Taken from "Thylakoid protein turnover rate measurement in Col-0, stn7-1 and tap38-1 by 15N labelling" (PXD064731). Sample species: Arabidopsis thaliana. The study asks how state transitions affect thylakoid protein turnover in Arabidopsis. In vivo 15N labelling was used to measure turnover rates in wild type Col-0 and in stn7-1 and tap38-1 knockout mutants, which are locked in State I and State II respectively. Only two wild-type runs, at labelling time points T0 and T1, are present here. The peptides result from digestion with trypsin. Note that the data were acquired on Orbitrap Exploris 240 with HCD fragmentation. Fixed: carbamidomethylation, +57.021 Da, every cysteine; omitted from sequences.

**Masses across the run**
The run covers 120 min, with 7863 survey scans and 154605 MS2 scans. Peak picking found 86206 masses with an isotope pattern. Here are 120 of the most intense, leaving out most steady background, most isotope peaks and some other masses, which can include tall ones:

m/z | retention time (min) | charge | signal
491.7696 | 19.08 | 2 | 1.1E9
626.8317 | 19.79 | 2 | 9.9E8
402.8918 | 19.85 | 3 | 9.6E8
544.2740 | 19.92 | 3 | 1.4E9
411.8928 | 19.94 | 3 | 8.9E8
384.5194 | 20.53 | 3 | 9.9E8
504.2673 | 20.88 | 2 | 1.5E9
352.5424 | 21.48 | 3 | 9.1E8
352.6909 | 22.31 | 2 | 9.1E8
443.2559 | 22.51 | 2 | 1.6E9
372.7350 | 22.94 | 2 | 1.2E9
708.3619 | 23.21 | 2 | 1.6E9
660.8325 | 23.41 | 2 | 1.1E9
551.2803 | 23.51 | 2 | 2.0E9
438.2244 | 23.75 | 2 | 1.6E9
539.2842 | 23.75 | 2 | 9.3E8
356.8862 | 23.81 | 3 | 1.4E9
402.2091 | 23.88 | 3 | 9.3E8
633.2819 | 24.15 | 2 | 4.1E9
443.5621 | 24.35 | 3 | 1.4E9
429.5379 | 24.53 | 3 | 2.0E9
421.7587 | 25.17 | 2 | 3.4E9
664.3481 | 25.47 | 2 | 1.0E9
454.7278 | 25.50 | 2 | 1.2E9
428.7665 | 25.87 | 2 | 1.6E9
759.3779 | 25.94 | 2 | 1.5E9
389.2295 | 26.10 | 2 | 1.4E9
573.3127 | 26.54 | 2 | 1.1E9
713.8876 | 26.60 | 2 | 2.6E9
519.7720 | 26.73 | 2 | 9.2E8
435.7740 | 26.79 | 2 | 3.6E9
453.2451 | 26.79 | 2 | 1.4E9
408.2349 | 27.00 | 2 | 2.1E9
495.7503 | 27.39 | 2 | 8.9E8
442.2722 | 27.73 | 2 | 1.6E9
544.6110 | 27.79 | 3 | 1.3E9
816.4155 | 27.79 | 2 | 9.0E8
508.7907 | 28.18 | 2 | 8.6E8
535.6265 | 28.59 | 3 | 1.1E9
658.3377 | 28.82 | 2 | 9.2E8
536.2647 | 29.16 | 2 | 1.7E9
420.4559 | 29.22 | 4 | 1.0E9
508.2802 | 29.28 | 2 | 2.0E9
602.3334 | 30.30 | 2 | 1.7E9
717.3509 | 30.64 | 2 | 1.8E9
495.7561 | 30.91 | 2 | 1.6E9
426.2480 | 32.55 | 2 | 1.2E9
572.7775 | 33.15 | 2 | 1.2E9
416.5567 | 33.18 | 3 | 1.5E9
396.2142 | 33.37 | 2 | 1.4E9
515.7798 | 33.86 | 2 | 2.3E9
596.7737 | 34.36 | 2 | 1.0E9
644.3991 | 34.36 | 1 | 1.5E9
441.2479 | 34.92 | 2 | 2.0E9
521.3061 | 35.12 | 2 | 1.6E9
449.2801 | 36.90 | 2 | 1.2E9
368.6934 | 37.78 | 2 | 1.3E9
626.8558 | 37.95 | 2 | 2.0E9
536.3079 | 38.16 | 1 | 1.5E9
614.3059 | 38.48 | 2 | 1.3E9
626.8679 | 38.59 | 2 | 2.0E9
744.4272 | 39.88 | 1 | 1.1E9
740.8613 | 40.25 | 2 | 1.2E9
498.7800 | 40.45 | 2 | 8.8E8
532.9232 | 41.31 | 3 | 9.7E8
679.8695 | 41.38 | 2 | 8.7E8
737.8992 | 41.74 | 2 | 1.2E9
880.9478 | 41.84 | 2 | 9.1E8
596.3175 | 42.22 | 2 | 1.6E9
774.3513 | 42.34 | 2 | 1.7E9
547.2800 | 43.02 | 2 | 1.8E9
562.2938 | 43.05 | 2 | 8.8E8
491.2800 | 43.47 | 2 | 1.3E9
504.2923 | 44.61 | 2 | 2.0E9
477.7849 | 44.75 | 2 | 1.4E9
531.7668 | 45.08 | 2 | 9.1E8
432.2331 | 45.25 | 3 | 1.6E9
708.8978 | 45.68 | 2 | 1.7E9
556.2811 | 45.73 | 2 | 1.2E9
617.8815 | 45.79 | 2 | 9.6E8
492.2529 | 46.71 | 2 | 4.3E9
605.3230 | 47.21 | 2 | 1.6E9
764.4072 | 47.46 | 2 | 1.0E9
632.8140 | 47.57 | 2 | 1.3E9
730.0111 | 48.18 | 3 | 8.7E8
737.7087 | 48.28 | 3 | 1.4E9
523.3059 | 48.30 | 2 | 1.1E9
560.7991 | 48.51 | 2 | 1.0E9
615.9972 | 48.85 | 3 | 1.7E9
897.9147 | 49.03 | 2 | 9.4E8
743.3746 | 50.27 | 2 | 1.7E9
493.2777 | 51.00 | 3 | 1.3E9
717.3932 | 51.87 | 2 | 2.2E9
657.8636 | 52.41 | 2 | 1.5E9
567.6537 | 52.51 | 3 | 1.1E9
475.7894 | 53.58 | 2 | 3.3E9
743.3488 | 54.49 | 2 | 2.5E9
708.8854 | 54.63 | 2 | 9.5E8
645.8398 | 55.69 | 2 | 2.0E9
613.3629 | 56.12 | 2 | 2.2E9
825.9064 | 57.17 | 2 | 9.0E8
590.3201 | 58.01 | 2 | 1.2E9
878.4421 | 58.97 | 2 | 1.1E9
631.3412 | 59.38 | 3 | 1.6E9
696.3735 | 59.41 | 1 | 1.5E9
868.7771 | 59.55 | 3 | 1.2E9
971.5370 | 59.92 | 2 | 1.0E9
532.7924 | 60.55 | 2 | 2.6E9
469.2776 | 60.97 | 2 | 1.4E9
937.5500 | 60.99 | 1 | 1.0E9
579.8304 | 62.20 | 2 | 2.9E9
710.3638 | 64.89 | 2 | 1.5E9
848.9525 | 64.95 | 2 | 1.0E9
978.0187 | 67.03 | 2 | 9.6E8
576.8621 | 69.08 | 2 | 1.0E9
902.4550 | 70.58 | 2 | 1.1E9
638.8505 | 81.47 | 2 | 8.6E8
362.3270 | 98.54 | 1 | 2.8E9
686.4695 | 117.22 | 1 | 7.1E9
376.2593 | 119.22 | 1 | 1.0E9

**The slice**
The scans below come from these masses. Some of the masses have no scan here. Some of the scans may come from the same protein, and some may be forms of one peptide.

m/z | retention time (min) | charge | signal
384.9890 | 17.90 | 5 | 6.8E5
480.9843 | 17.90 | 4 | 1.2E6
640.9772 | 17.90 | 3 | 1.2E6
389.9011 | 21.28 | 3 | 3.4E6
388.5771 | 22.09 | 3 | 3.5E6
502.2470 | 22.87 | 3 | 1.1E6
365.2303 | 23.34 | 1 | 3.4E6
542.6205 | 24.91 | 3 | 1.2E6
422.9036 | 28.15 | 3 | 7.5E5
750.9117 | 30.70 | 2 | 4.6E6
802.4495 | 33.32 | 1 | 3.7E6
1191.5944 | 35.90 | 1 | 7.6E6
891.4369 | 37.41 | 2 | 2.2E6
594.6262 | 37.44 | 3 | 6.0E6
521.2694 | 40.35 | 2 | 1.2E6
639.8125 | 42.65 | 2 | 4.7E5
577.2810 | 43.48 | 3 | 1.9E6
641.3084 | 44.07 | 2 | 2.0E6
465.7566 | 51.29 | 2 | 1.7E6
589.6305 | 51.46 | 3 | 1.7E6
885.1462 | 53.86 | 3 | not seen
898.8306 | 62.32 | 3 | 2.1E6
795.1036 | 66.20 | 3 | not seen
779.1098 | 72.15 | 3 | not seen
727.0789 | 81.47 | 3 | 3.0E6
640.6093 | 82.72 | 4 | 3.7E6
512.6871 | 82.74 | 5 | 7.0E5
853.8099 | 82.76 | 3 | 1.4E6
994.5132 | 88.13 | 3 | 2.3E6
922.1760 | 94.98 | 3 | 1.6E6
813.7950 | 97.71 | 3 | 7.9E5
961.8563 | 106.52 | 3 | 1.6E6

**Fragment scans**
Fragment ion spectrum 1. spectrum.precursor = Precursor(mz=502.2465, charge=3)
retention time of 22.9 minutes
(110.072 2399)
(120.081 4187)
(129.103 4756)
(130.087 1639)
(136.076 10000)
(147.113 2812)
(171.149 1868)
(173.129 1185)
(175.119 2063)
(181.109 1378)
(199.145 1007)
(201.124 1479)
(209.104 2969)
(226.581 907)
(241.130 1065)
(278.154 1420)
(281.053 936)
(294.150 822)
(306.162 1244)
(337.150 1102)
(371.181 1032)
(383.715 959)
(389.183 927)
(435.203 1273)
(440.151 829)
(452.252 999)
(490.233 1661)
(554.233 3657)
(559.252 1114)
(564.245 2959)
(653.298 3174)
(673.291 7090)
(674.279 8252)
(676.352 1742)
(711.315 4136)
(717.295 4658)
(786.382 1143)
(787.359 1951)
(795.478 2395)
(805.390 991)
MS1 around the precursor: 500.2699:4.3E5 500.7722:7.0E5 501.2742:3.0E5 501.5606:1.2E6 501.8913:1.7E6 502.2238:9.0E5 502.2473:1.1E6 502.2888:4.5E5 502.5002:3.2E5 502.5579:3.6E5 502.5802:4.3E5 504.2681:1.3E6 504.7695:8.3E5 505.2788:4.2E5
Candidates: {"HKQEASLFEEMR": 0.90}
Source protein: Signal recognition particle subunit SRP54 3 (SRP-54C, P49967)
Annotated peaks:
imm H 110.072
imm F 120.081
y1 175.119
y2 306.162
y3 435.203
y4 564.245
y5 711.315

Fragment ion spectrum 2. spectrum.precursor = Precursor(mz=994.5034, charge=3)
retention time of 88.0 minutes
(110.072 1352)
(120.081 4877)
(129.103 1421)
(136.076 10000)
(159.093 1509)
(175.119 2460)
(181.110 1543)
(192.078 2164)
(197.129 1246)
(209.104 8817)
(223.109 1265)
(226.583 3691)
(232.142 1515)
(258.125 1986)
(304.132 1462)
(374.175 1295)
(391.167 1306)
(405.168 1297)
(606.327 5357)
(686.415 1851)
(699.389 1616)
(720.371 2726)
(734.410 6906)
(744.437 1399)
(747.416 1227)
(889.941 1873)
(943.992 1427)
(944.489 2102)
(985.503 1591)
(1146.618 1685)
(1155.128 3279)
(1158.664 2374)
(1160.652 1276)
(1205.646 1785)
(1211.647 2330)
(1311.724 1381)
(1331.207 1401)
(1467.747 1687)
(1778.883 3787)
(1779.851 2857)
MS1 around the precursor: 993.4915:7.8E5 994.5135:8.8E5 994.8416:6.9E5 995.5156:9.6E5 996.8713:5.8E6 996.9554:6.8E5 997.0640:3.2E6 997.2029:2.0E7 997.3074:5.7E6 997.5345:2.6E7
Candidates: {"ASYSYTPVIIHFENNSPFAVVEELVR": 0.60}
Source protein: Dolichyl-diphosphooligosaccharide--protein glycosyltransferase subunit 1B (OST1B, Q9ZUA0), if the peptide is right
Annotated peaks:
imm H 110.072
imm F 120.081
imm Y 136.076
y1 175.119
b3-H2O 304.132
b4-H2O 391.167
y6 744.437
y16++ 943.992
y16++ M+1 944.489
y20-NH3++ 1146.618
y20++ 1155.128
y10 1158.664
y21++ 1205.646

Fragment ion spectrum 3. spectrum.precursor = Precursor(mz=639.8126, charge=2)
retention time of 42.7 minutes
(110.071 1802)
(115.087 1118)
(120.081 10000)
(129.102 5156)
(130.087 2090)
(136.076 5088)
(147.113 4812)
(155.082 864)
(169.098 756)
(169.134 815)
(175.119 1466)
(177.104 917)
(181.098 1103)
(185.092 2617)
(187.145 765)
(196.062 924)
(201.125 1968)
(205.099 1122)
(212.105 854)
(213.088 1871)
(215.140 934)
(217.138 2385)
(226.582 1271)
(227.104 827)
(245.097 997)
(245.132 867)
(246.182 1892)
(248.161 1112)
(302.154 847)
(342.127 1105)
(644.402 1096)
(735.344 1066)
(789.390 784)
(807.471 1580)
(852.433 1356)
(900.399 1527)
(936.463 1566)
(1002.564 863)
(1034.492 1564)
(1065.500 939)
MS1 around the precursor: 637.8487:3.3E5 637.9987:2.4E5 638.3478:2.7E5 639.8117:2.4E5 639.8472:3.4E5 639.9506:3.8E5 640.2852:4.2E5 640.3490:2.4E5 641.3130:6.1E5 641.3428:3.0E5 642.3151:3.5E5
Candidates: {"MLGLEWSNNSK": 0.90}
Source protein: Outer envelope pore protein 24A, chloroplastic (OEP24A, Q1H5C9)
Annotated peaks:
y1-H2O 129.102
y1-NH3 130.087
y1 147.113
a2 217.138
b2 245.132
b3 302.154
y6 735.344
y9 1034.492

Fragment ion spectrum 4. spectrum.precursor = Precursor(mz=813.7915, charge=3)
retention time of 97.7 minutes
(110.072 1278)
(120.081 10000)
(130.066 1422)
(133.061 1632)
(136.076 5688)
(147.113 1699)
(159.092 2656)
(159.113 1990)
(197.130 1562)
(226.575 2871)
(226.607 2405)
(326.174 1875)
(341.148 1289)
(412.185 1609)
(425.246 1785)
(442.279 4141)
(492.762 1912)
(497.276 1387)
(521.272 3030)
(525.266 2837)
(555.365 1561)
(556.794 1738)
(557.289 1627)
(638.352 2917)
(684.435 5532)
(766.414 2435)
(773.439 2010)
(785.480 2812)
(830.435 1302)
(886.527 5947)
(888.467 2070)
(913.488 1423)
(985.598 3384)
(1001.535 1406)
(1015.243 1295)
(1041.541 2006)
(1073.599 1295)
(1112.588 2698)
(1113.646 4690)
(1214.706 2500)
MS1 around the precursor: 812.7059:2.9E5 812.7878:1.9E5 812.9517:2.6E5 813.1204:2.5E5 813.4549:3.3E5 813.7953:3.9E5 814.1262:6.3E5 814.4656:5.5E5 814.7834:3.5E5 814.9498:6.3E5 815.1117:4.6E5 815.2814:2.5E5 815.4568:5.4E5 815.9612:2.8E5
Candidates: {"PENALIGAFAGALTGAVTTPLDVIK": 0.99}
Source protein: S-adenosylmethionine carrier 1, chloroplastic/mitochondrial (SAMC1, Q94AG6)
Annotated peaks:
imm F 120.081
y1 147.113
int PLD 326.174
b3 341.148
b4 412.185
a5 497.276
b5 525.266
b6 638.352
y6 684.435
b8 766.414
y7 785.480
y8 886.527
b9 913.488
y9 985.598
b11 1041.541
b12 1112.588
y11 1113.646
y12 1214.706

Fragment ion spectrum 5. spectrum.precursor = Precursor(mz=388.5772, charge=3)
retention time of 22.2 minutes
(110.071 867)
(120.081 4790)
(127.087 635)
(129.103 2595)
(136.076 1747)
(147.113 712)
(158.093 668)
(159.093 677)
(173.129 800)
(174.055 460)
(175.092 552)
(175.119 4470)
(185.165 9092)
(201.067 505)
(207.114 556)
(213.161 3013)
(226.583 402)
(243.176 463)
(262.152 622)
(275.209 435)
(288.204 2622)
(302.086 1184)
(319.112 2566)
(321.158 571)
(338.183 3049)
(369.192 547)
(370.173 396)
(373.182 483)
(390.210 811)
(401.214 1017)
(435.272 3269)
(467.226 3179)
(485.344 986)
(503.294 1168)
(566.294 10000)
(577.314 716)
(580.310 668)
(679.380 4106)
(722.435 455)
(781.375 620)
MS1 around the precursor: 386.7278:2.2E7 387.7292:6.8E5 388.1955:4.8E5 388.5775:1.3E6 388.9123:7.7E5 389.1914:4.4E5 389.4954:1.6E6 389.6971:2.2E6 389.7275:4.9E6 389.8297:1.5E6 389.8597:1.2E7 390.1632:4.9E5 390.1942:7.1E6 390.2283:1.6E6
Candidates: {"HTDLIVPLKK": 0.99}
Source protein: Isopentenyl-diphosphate delta-isomerase (MDF20.5, Q9FM77)
Annotated peaks:
imm H 110.071
y1-H2O 129.103
y1 147.113
y4++ 243.176
y2 275.209
b4 467.226
y4 485.344
b5 580.310
b6 679.380

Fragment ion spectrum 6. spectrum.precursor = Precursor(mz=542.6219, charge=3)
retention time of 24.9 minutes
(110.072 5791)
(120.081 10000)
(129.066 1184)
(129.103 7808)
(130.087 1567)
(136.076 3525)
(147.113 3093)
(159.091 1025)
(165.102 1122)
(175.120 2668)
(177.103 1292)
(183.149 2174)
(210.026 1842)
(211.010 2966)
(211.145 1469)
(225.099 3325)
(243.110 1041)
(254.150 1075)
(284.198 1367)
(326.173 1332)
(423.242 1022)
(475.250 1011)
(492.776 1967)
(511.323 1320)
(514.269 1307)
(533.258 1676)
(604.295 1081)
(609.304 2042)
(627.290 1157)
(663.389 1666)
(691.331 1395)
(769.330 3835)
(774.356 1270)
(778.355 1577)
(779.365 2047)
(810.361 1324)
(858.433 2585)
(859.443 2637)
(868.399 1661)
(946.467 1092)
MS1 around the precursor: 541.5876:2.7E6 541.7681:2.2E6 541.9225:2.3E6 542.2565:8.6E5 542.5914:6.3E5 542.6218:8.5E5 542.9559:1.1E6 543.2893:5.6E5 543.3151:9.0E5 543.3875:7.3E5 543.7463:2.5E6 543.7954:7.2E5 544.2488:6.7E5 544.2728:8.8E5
Candidates: {"KGYKPALVCADTFR": 0.90}
Source protein: Signal recognition particle subunit SRP54 3 (SRP-54C, P49967) (or a close relative)
Annotated peaks:
imm F 120.081
imm Y 136.076
y1 175.120
int ALV 284.198
y3 423.242
y5 609.304
y6 769.330
y7 868.399
Further peaks fit a co-eluting peptide: GFGHVEFASSEEAQK, charge 3, m/z 541.59; its peaks: y1 147.113, y4 475.250, y5 604.295, b6 627.290, y6 691.331, b7 774.356

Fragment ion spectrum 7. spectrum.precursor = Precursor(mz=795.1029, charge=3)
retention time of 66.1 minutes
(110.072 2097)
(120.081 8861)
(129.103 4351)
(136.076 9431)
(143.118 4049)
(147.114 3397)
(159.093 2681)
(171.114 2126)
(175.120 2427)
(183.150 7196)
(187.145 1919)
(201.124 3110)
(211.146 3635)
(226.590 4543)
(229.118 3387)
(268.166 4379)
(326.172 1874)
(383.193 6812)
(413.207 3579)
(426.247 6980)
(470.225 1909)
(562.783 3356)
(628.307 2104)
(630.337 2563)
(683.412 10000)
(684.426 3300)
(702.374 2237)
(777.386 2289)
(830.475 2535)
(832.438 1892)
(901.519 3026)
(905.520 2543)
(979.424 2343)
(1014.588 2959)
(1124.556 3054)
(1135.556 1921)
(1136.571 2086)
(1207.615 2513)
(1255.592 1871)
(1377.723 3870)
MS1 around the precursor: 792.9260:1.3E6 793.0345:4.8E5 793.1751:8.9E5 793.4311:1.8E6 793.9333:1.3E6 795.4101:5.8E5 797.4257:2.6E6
Candidates: {"VENIGKDPAAEMLLAFPPTQIK selected as M+1": 0.90}
Source protein: Dolichyl-diphosphooligosaccharide--protein glycosyltransferase subunit 1B (OST1B, Q9ZUA0)
Annotated peaks:
imm F 120.081
y1-H2O 129.103
y1 147.114
a2 201.124
b2 229.118
b11++ 562.783
b12++ 628.307
y6 683.412
y7 830.475
y8 901.519
y9 1014.588
b11 1124.556
b12 1255.592

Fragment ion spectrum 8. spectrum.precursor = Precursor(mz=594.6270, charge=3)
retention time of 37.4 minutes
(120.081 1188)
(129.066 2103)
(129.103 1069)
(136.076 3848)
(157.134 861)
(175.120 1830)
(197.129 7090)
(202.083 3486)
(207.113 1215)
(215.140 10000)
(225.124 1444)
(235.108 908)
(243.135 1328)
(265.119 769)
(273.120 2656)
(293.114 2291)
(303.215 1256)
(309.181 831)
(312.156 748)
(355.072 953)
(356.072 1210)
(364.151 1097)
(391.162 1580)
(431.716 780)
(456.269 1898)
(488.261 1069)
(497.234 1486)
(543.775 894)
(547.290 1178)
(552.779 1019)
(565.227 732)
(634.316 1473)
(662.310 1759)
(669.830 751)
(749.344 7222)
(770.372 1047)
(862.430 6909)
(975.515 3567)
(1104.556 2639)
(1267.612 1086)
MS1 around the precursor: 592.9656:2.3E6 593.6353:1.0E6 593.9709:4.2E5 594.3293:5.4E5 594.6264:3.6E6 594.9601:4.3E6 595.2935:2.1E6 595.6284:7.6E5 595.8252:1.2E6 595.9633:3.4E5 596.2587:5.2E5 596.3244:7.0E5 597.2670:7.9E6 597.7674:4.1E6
Candidates: {"EISNAYEILSDDEKR": 0.99}
Source protein: Uncharacterized protein (C24_LOCUS20762, A0A5S9Y0X2)
Annotated peaks:
imm Y 136.076
y1 175.120
int SN 202.083
int AY-CO 207.113
a2 215.140
b2-H2O 225.124
int AY 235.108
b2 243.135
int YE-CO 265.119
int SNA 273.120
int YE 293.114
y2 303.215
b3-H2O 312.156
int AYE 364.151
y7++ 431.716
y8++ 488.261
b5-H2O 497.234
y9-H2O++ 543.775
y4 547.290
y9++ 552.779
y10++ 634.316
y5 662.310
y11++ 669.830
y6 749.344
y13++ 770.372
y7 862.430
y8 975.515
y9 1104.556
y10 1267.612

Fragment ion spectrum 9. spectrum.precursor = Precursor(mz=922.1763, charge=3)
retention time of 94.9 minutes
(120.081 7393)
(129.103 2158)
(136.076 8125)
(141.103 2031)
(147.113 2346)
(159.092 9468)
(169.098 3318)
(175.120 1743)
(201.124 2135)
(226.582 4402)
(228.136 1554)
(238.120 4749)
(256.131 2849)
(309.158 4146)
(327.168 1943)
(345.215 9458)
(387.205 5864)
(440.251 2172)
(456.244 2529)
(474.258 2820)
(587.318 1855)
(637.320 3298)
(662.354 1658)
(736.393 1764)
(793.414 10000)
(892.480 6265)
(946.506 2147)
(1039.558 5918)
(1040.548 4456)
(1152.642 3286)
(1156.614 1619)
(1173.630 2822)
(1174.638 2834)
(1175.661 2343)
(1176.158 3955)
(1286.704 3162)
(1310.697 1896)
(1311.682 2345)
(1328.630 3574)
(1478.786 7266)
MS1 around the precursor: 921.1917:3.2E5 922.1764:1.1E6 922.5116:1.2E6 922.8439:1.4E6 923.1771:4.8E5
Candidates: {"GLYSGLAGNIAGVLPASALFVGVYEPTK": 0.99}
Source protein: S-adenosylmethionine carrier 1, chloroplastic/mitochondrial (SAMC1, Q94AG6)
Annotated peaks:
imm F 120.081
y1-H2O 129.103
imm Y 136.076
int PA-CO 141.103
y1 147.113
int PA 169.098
int NI 228.136
int PAS-H2O 238.120
int PAS 256.131
int PASA 327.168
y3 345.215
int PASAL 440.251
y4-H2O 456.244
y4 474.258
int PASALF 587.318
y5 637.320
b7 662.354
y6 736.393
y7 793.414
y8 892.480
b10 946.506
y9 1039.558
y10 1152.642
b13-NH3 1156.614
b13 1173.630
b13 M+1 1174.638
b14 1286.704
y12 1310.697
y14 1478.786

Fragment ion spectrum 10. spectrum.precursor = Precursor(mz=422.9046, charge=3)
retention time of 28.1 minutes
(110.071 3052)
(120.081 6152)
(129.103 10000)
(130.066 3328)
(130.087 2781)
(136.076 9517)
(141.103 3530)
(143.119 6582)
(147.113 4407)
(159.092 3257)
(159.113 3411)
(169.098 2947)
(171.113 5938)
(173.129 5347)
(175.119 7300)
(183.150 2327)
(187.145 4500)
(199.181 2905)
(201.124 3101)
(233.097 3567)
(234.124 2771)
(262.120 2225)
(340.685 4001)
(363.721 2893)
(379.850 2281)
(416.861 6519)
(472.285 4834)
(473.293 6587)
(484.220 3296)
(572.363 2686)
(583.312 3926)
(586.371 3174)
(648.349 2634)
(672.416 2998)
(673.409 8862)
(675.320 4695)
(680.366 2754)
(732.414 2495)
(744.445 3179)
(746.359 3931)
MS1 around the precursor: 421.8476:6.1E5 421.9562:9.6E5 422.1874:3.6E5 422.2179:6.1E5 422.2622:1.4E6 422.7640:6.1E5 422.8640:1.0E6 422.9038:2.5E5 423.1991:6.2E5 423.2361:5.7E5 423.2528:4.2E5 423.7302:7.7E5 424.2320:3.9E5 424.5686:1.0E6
Candidates: {"TPIHAVSTWVR": 0.60}
Source protein: Putative ER lumen protein retaining receptor (Q8LF35), if the peptide is right
Annotated peaks:
imm H 110.071
imm W 159.092
a2 171.113
y1 175.119
y5 648.349

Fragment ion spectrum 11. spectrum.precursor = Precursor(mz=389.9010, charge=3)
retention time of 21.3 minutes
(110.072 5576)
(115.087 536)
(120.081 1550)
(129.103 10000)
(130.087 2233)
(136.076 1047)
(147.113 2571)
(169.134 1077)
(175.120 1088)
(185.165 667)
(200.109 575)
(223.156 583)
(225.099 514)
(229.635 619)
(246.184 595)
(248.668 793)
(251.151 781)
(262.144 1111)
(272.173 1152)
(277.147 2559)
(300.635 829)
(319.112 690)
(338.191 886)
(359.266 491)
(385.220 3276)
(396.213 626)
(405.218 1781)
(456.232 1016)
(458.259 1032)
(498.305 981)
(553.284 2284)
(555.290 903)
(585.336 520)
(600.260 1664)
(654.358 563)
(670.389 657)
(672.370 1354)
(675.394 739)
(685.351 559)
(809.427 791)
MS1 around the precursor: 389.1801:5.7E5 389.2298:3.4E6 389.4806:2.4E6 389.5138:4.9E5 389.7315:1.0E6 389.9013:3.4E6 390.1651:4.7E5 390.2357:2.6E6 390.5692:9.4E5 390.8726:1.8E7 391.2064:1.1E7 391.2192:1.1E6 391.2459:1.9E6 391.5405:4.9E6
Candidates: {"RIDLSSHIVK": 0.99}
Source protein: Dolichyl-diphosphooligosaccharide--protein glycosyltransferase subunit 1B (OST1B, Q9ZUA0)
Annotated peaks:
imm H 110.072
y1-H2O 129.103
y1-NH3 130.087
y1 147.113
y2 246.184
y4++ 248.668
y3 359.266
b3 385.220
b7-H2O++ 396.213
b7++ 405.218
b4 498.305
b5 585.336
b6-H2O 654.358
y6 670.389
b6 672.370
b7 809.427

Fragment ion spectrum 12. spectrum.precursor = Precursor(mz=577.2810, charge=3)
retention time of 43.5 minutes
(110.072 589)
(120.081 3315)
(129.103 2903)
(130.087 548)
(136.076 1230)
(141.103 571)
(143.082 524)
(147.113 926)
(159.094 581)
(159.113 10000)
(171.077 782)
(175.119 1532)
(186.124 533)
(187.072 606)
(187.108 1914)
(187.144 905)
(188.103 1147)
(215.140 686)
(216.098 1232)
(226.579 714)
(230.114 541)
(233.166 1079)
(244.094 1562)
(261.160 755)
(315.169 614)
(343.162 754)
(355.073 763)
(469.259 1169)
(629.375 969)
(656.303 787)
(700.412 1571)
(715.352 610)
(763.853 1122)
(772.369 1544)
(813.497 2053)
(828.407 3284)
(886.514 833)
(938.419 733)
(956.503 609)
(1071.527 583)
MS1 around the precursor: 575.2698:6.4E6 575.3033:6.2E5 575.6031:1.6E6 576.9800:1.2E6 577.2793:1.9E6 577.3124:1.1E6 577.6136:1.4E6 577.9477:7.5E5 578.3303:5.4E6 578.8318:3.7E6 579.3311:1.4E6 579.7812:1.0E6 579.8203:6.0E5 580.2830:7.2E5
Candidates: {"SVNTQEDKPFDFFR": 0.99}
Source protein: S-adenosylmethionine carrier 1, chloroplastic/mitochondrial (SAMC1, Q94AG6)
Annotated peaks:
imm F 120.081
a2 159.113
y1 175.119
b2 187.108
int NT-CO 188.103
int NT 216.098
int TQ 230.114
int VNT 315.169
y3 469.259
y10-NH3++ 656.303
y11++ 715.352
y12-NH3++ 763.853
y12++ 772.369
y6 828.407
y7 956.503
y8 1071.527

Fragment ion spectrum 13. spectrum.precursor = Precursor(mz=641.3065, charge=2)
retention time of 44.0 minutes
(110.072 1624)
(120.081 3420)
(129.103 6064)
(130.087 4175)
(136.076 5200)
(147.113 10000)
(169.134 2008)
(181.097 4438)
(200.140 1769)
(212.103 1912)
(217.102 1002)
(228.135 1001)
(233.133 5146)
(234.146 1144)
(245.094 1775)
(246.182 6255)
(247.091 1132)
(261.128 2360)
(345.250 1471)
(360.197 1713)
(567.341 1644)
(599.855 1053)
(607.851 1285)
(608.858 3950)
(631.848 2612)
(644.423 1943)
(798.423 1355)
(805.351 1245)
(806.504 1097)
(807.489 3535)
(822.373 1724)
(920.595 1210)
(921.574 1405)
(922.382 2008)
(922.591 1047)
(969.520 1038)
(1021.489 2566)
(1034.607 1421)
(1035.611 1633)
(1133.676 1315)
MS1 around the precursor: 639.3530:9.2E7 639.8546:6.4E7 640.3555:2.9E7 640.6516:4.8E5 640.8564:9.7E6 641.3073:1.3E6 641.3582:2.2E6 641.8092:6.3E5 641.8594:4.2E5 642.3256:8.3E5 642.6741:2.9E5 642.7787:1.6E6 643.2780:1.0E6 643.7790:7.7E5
Candidates: {"M(ox)LVEELADMSK": 0.90}
Source protein: Uncharacterized protein (C24_LOCUS20762, A0A5S9Y0X2)
Annotated peaks:
y1-H2O 129.103
y1-NH3 130.087
y1 147.113
a2 233.133
y2 234.146
b2 261.128
b3 360.197
y9 1021.489

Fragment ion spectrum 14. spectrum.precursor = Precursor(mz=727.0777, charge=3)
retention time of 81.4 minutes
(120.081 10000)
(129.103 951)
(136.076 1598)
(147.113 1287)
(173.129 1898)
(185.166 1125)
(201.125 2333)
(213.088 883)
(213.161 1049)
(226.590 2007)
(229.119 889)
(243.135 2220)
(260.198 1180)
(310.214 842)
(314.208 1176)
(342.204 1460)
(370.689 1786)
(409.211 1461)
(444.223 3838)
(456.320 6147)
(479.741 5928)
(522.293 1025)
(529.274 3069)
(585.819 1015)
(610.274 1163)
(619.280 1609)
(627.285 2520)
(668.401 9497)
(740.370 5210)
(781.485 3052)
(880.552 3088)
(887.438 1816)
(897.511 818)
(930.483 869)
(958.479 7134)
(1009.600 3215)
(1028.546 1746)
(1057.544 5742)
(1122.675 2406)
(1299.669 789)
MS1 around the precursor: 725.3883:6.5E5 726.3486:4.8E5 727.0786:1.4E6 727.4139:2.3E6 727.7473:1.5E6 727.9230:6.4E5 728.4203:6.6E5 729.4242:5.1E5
Candidates: {"RGGSPGDLFAVIEVIPDPVLK": 0.99}
Source protein: Uncharacterized protein (C24_LOCUS20762, A0A5S9Y0X2)
Annotated peaks:
imm F 120.081
y1-H2O 129.103
y1 147.113
int VI-CO 185.166
int DL-CO 201.125
int PD 213.088
int VI 213.161
int DL 229.119
int IE 243.135
y2 260.198
int VIP 310.214
int VIE 342.204
b8++ 370.689
int PDPV 409.211
b9++ 444.223
y4 456.320
b10++ 479.741
int PDPVL 522.293
b11++ 529.274
b12++ 585.819
b7 627.285
y6 668.401
b8 740.370
y7 781.485
y8 880.552
b9 887.438
a10 930.483
b10 958.479
y9 1009.600
b11 1057.544
y10 1122.675
b13 1299.669

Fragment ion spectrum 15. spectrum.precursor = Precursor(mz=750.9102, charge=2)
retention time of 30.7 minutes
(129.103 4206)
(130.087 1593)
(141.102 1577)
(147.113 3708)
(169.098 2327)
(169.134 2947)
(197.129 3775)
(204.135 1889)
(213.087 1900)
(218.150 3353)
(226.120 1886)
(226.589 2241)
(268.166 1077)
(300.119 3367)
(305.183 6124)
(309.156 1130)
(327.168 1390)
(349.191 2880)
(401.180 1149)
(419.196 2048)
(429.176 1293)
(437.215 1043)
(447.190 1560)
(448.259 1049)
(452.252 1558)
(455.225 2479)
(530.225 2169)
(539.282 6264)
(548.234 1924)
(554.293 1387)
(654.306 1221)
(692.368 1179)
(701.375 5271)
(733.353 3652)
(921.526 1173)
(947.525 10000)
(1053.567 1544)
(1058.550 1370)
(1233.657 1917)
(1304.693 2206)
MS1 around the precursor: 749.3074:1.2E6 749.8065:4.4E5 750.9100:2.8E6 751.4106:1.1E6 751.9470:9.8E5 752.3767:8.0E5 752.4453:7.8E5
Candidates: {"VPAGTQPSTTLVMAK": 0.99}
Source protein: Uncharacterized protein (C24_LOCUS20762, A0A5S9Y0X2)
Annotated peaks:
y1-H2O 129.103
y1-NH3 130.087
int PA-CO 141.102
y1 147.113
int PA 169.098
a2 169.134
b2 197.129
y2 218.150
int QP 226.120
b3 268.166
int TQP-H2O 309.156
int TQP 327.168
y3 349.191
y4 448.259
int PAGTQ 455.225
b6 554.293
y14-H2O++ 692.368
y14++ 701.375
y9 947.525
b11 1053.567
y10-NH3 1058.550
y12 1233.657
y13 1304.693

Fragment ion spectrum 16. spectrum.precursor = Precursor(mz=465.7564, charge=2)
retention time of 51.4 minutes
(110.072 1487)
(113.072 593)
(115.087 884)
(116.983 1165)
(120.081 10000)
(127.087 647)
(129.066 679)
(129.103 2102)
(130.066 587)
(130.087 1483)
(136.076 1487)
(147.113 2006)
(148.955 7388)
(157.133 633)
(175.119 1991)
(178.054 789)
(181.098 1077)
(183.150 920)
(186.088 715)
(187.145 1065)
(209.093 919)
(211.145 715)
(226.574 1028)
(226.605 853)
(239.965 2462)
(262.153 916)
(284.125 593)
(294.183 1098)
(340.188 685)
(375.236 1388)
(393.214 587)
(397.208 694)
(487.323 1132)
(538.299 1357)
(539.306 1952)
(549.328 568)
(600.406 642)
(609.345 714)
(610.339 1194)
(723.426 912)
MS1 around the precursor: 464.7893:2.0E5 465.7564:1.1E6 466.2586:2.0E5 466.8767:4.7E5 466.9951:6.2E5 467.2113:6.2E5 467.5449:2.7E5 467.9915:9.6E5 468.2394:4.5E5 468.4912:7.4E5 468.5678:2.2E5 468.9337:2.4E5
Candidates: {"(pyro)-QPLAYISR": 0.99}
Source protein: Isopentenyl-diphosphate delta-isomerase (MDF20.5, Q9FM77)
Annotated peaks:
imm Y 136.076
y1 175.119
a2 181.098
b2 209.093
y2 262.153
a3 294.183
y3 375.236
b4 393.214
y4 538.299

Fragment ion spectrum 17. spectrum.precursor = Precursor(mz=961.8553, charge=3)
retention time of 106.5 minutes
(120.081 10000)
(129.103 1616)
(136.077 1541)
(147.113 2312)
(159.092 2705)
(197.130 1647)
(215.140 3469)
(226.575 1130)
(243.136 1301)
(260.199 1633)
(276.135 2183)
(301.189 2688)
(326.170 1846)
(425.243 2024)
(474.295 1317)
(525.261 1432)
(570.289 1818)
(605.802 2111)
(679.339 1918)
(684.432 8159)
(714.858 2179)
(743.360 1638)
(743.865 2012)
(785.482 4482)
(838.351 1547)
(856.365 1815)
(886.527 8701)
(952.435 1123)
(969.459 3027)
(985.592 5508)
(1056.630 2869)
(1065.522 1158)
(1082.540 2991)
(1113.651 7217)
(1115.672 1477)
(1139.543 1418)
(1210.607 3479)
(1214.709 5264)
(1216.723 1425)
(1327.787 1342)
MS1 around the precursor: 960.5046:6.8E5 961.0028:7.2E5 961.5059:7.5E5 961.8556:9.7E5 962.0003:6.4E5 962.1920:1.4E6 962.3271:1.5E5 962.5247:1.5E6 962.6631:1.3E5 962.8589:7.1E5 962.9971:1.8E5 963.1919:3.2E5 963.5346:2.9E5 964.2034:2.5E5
Against scan 4, this peptide measures about 444.19 Da heavier. Recurring here: scan 4's y1, y6, y7, y8, y9, y11 and y12. Shifted by that mass: that scan's b4 to 856.365 (b8 here), b5 to 969.459 (b9 here), b6 to 1082.540 (b10 here), b8 to 1210.607 (b12 here).
Candidates: {"ELSDPENALIGAFAGALTGAVTTPLDVIK": 0.99}
Source protein: S-adenosylmethionine carrier 1, chloroplastic/mitochondrial (SAMC1, Q94AG6)
Annotated peaks:
imm F 120.081
y1-H2O 129.103
y1 147.113
a2 215.140
b2 243.136
y2 260.199
int GAF 276.135
int PLD 326.170
int PLDV 425.243
y4 474.295
y6 684.432
y7 785.482
b8-H2O 838.351
b8 856.365
y8 886.527
b9-NH3 952.435
b9 969.459
y9 985.592
y10 1056.630
b10-NH3 1065.522
b10 1082.540
y11 1113.651
b11 1139.543
b12 1210.607
y12 1214.709
y13 1327.787

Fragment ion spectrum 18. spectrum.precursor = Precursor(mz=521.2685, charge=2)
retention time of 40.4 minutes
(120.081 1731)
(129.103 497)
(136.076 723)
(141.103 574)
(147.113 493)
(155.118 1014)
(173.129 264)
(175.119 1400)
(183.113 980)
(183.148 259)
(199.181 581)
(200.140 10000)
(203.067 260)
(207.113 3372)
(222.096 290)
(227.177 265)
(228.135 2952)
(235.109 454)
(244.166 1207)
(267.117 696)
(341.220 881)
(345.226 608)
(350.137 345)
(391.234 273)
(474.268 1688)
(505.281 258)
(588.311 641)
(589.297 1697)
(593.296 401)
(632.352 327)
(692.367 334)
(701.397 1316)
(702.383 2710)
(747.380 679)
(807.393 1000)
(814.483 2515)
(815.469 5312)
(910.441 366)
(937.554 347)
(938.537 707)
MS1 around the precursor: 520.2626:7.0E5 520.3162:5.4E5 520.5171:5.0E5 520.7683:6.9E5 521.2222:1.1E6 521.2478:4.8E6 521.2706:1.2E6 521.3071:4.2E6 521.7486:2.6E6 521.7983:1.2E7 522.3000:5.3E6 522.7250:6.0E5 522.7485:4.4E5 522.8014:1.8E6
Candidates: {"LSTFGSVM(ox)AL": 0.55}
Source protein: Uncharacterized protein (C24_LOCUS20762, A0A5S9Y0X2), if the peptide is right
Annotated peaks:
imm F 120.081
a2 173.129
b2-H2O 183.113
b6 593.296
b7 692.367
b9 910.441

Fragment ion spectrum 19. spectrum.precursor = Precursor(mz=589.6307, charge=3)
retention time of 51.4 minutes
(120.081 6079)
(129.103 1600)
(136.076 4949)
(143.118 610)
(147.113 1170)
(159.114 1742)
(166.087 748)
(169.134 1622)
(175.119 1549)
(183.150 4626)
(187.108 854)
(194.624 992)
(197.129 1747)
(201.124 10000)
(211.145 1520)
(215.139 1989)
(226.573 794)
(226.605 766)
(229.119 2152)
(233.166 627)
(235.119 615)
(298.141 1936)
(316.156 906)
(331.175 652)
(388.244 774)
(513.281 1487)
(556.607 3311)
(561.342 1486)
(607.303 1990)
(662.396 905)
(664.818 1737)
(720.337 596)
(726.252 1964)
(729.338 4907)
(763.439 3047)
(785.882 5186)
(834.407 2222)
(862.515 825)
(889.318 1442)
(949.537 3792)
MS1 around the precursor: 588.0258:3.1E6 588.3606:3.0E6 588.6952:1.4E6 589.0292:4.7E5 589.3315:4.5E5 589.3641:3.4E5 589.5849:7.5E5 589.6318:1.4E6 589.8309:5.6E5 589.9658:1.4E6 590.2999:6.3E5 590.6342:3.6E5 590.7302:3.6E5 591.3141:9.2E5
Candidates: {"VPLEDYLFEASDGRR": 0.99}
Source protein: Dolichyl-diphosphooligosaccharide--protein glycosyltransferase subunit 1B (OST1B, Q9ZUA0)
Annotated peaks:
imm F 120.081
imm Y 136.076
a2 169.134
y1 175.119
int PL-CO 183.150
y3++ 194.624
b2 197.129
int PL 211.145
y6++ 331.175
y3 388.244
y14+++ 556.607
y10++ 607.303
y11++ 664.818
y12-H2O++ 720.337
y12++ 729.338
y13++ 785.882
y14++ 834.407

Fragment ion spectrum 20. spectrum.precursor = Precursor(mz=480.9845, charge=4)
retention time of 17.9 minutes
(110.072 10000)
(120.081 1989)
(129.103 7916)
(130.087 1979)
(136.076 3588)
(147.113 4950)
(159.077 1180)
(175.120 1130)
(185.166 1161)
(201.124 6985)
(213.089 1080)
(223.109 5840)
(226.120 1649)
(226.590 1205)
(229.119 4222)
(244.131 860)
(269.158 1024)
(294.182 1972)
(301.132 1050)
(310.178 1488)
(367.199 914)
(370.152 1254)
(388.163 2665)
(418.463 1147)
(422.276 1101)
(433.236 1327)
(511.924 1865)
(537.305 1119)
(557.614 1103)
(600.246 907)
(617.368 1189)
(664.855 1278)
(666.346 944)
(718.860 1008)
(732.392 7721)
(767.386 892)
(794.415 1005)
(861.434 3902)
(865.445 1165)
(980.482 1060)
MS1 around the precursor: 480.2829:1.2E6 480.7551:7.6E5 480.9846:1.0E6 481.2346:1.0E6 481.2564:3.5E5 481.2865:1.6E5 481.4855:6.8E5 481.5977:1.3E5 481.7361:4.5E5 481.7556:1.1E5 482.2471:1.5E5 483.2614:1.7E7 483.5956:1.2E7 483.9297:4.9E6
Candidates: {"SYHPDVNKDAGAEDKFK": 0.99}
Source protein: Uncharacterized protein (C24_LOCUS20762, A0A5S9Y0X2)
Annotated peaks:
imm H 110.072
imm F 120.081
y1-H2O 129.103
y1-NH3 130.087
imm Y 136.076
y1 147.113
int PD 213.089
a2 223.109
int KD 244.131
y4++ 269.158
y2 294.182
int YH 301.132
b3-H2O 370.152
b3 388.163
y15++++ 418.463
y3 422.276
y14+++ 511.924
y4 537.305
y15+++ 557.614
b5 600.246
y5 666.346
y13++ 718.860
y14++ 767.386
y7 794.415
y8 865.445
y9 980.482

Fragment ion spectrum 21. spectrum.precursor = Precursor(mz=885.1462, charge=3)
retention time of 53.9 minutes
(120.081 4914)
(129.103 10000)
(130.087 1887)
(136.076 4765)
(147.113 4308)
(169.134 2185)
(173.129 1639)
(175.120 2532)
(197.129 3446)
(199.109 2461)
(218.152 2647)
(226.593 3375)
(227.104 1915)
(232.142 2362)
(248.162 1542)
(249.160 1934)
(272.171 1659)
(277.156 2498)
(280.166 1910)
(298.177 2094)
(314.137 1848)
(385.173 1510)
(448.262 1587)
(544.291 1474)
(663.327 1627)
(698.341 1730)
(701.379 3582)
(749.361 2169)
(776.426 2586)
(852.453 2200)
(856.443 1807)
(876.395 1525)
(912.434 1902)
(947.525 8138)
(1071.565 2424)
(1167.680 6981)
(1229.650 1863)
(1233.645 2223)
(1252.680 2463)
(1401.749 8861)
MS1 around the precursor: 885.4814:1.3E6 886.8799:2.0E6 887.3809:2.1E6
Compared with scan 15, the neutral mass is about 1152.61 Da heavier. The peaks in common include scan 15's b2, y1, y2, y4, y9, y12 and y14++.
Candidates: {"VPTVDGEVDLKVPAGTQPSTTLVMAK": 0.90}
Source protein: Uncharacterized protein (C24_LOCUS20762, A0A5S9Y0X2)
Annotated peaks:
y1-H2O 129.103
y1-NH3 130.087
y1 147.113
a2 169.134
b2 197.129
int PT 199.109
y2 218.152
b3-H2O 280.166
b3 298.177
y4 448.262
b7 698.341
y14++ 701.379
b9 912.434
y9 947.525
y12 1233.645
b12 1252.680
y14 1401.749

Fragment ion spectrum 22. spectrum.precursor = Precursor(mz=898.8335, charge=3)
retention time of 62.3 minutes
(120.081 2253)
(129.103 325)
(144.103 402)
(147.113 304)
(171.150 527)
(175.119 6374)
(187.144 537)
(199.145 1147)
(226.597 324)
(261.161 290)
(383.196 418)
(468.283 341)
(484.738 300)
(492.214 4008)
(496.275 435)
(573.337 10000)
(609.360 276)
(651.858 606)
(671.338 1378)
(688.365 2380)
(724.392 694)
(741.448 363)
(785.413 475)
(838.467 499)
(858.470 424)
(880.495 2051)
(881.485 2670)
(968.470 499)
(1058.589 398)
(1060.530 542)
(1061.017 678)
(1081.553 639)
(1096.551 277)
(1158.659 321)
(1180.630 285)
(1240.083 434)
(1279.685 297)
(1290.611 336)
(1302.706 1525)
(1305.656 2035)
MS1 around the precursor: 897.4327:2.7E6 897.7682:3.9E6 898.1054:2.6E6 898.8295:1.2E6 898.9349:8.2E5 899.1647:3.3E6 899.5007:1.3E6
Candidates: {"VVLPEGSKDPSAVLPFTVNQELQVK": 0.90}
Source protein: Dolichyl-diphosphooligosaccharide--protein glycosyltransferase subunit 1B (OST1B, Q9ZUA0)
Annotated peaks:
imm F 120.081
y1-H2O 129.103
y1 147.113
a2 171.150
b2 199.145
int PSAVL 468.283
y11++ 651.858
y7 858.470
y9 1058.589
b12 1180.630
b13 1279.685
y11 1302.706

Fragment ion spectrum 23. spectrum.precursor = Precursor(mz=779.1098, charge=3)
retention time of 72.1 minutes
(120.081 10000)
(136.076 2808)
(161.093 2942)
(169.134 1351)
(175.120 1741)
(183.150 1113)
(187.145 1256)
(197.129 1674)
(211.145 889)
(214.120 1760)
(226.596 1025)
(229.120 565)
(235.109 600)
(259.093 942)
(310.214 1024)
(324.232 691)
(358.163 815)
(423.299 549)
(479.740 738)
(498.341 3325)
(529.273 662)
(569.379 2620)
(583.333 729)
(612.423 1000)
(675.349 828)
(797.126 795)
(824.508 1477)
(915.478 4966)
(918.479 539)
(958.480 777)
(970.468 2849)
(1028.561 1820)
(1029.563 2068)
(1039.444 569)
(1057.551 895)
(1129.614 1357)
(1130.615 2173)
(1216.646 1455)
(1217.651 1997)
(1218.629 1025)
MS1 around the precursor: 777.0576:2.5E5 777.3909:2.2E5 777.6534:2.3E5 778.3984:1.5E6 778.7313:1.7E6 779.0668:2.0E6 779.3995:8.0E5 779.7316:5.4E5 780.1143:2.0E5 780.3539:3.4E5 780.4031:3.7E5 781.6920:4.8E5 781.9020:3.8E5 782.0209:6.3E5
Compared with scan 14, this peptide measures about 156.10 Da heavier. Shared peaks include scan 14's b10, b10++, b11 and b11++. Moved by the same mass: scan 14's y4 to 612.423 (y5 here), y6 to 824.508 (y7 here).
Candidates: {"RGGSPGDLFAVIEVIPDPVLKR": 0.60}
Source protein: Uncharacterized protein (C24_LOCUS20762, A0A5S9Y0X2), if the peptide is right
Annotated peaks:
imm F 120.081
y1 175.120
int VIP 310.214
b10++ 479.740
y4-NH3 498.341
b11++ 529.273
y5 612.423
y7 824.508
b10 958.480
b11 1057.551

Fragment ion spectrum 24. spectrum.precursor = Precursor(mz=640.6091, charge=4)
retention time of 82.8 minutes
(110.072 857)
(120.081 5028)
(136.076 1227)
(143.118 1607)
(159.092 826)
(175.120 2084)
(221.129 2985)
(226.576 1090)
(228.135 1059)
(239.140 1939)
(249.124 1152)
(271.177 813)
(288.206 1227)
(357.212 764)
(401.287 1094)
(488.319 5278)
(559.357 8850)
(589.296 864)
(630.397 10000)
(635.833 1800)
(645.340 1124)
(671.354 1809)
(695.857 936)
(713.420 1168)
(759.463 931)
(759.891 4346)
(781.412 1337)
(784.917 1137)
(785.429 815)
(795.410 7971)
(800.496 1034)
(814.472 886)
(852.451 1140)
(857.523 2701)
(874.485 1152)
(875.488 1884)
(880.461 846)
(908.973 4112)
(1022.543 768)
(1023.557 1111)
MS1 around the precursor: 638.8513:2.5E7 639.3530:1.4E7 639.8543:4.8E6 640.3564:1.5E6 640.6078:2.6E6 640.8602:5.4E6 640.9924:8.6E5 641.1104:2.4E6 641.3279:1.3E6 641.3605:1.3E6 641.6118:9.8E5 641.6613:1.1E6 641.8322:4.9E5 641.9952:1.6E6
Candidates: {"TFPDHLSAVAHLTAGAIGGLAASLIR": 0.99}
Source protein: S-adenosylmethionine carrier 1, chloroplastic/mitochondrial (SAMC1, Q94AG6)
Annotated peaks:
imm H 110.072
imm F 120.081
y1 175.120
a2 221.129
int IGG 228.135
b2 249.124
y2-NH3 271.177
y2 288.206
y3 401.287
y4 488.319
y5 559.357
y6 630.397
b12++ 645.340
b13++ 695.857
b15++ 759.891
b16++ 795.410
y8 800.496
y9 857.523
b18++ 880.461
b19++ 908.973

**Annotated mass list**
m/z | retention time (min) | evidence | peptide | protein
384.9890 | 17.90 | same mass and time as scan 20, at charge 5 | SYHPDVNKDAGAEDKFK | Uncharacterized protein (A0A5S9Y0X2)
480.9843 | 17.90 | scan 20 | SYHPDVNKDAGAEDKFK | Uncharacterized protein (A0A5S9Y0X2)
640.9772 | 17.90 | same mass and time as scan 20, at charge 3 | SYHPDVNKDAGAEDKFK | Uncharacterized protein (A0A5S9Y0X2)
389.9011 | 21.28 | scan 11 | RIDLSSHIVK | OST1B
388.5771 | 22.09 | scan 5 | HTDLIVPLKK | MDF20.5
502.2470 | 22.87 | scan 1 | HKQEASLFEEMR | SRP-54C
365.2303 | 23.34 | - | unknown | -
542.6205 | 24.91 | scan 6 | KGYKPALVCADTFR | SRP-54C (or a close relative)
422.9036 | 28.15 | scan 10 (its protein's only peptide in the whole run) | TPIHAVSTWVR (uncertain) | Putative ER lumen protein retaining receptor (Q8LF35), if the peptide is right (rests on one peptide)
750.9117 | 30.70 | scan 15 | VPAGTQPSTTLVMAK | Uncharacterized protein (A0A5S9Y0X2)
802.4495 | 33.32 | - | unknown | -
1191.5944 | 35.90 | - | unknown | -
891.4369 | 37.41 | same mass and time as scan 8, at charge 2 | EISNAYEILSDDEKR | Uncharacterized protein (A0A5S9Y0X2)
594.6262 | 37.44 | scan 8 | EISNAYEILSDDEKR | Uncharacterized protein (A0A5S9Y0X2)
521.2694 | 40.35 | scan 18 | LSTFGSVM(ox)AL (uncertain) | Uncharacterized protein (A0A5S9Y0X2), if the peptide is right
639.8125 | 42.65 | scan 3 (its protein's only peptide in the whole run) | MLGLEWSNNSK | OEP24A (rests on one peptide)
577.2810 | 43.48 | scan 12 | SVNTQEDKPFDFFR | SAMC1
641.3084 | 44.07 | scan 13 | M(ox)LVEELADMSK | Uncharacterized protein (A0A5S9Y0X2)
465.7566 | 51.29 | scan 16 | (pyro)-QPLAYISR | MDF20.5
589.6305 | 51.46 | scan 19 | VPLEDYLFEASDGRR | OST1B
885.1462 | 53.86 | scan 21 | VPTVDGEVDLKVPAGTQPSTTLVMAK | Uncharacterized protein (A0A5S9Y0X2)
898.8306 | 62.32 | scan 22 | VVLPEGSKDPSAVLPFTVNQELQVK | OST1B
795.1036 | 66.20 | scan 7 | VENIGKDPAAEMLLAFPPTQIK selected as M+1 | OST1B
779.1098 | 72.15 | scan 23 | RGGSPGDLFAVIEVIPDPVLKR (uncertain) | Uncharacterized protein (A0A5S9Y0X2), if the peptide is right
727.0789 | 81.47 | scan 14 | RGGSPGDLFAVIEVIPDPVLK | Uncharacterized protein (A0A5S9Y0X2)
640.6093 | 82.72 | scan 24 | TFPDHLSAVAHLTAGAIGGLAASLIR | SAMC1
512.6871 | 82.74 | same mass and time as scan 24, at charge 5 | TFPDHLSAVAHLTAGAIGGLAASLIR | SAMC1
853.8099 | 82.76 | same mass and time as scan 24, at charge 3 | TFPDHLSAVAHLTAGAIGGLAASLIR | SAMC1
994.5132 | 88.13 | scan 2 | ASYSYTPVIIHFENNSPFAVVEELVR (uncertain) | OST1B, if the peptide is right
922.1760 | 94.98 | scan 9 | GLYSGLAGNIAGVLPASALFVGVYEPTK | SAMC1
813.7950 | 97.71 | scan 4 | PENALIGAFAGALTGAVTTPLDVIK | SAMC1
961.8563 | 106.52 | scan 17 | ELSDPENALIGAFAGALTGAVTTPLDVIK | SAMC1

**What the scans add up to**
- Scans 1 and 6: 2 peptides of Signal recognition particle subunit SRP54 3 (SRP-54C, P49967). These scans cover residues 128-141 and 195-206 of its 495 residues. 1 of the peptides could also come from a close relative.
- Scans 4, 9, 12, 17 and 24: 5 peptides of S-adenosylmethionine carrier 1, chloroplastic/mitochondrial (SAMC1, Q94AG6). These scans cover residues 39-52, 95-122, 128-153 and 223-251 of its 325 residues.
- Scans 5 and 16: 2 peptides of Isopentenyl-diphosphate delta-isomerase (MDF20.5, Q9FM77). These scans cover residues 82-89 and 147-156 of its 329 residues.
- Scans 7, 11, 19 and 22: 4 peptides of Dolichyl-diphosphooligosaccharide--protein glycosyltransferase subunit 1B (OST1B, Q9ZUA0). These scans cover residues 35-44, 51-72, 335-349 and 371-395 of its 464 residues. Scan 2 may belong here too.
- Scans 8, 13, 14, 15, 20 and 21: 6 peptides of Uncharacterized protein (C24_LOCUS20762, A0A5S9Y0X2). These scans cover residues 130-161, 345-365, 390-415 and 448-458 of its 466 residues. Scans 18 and 23 may belong here too.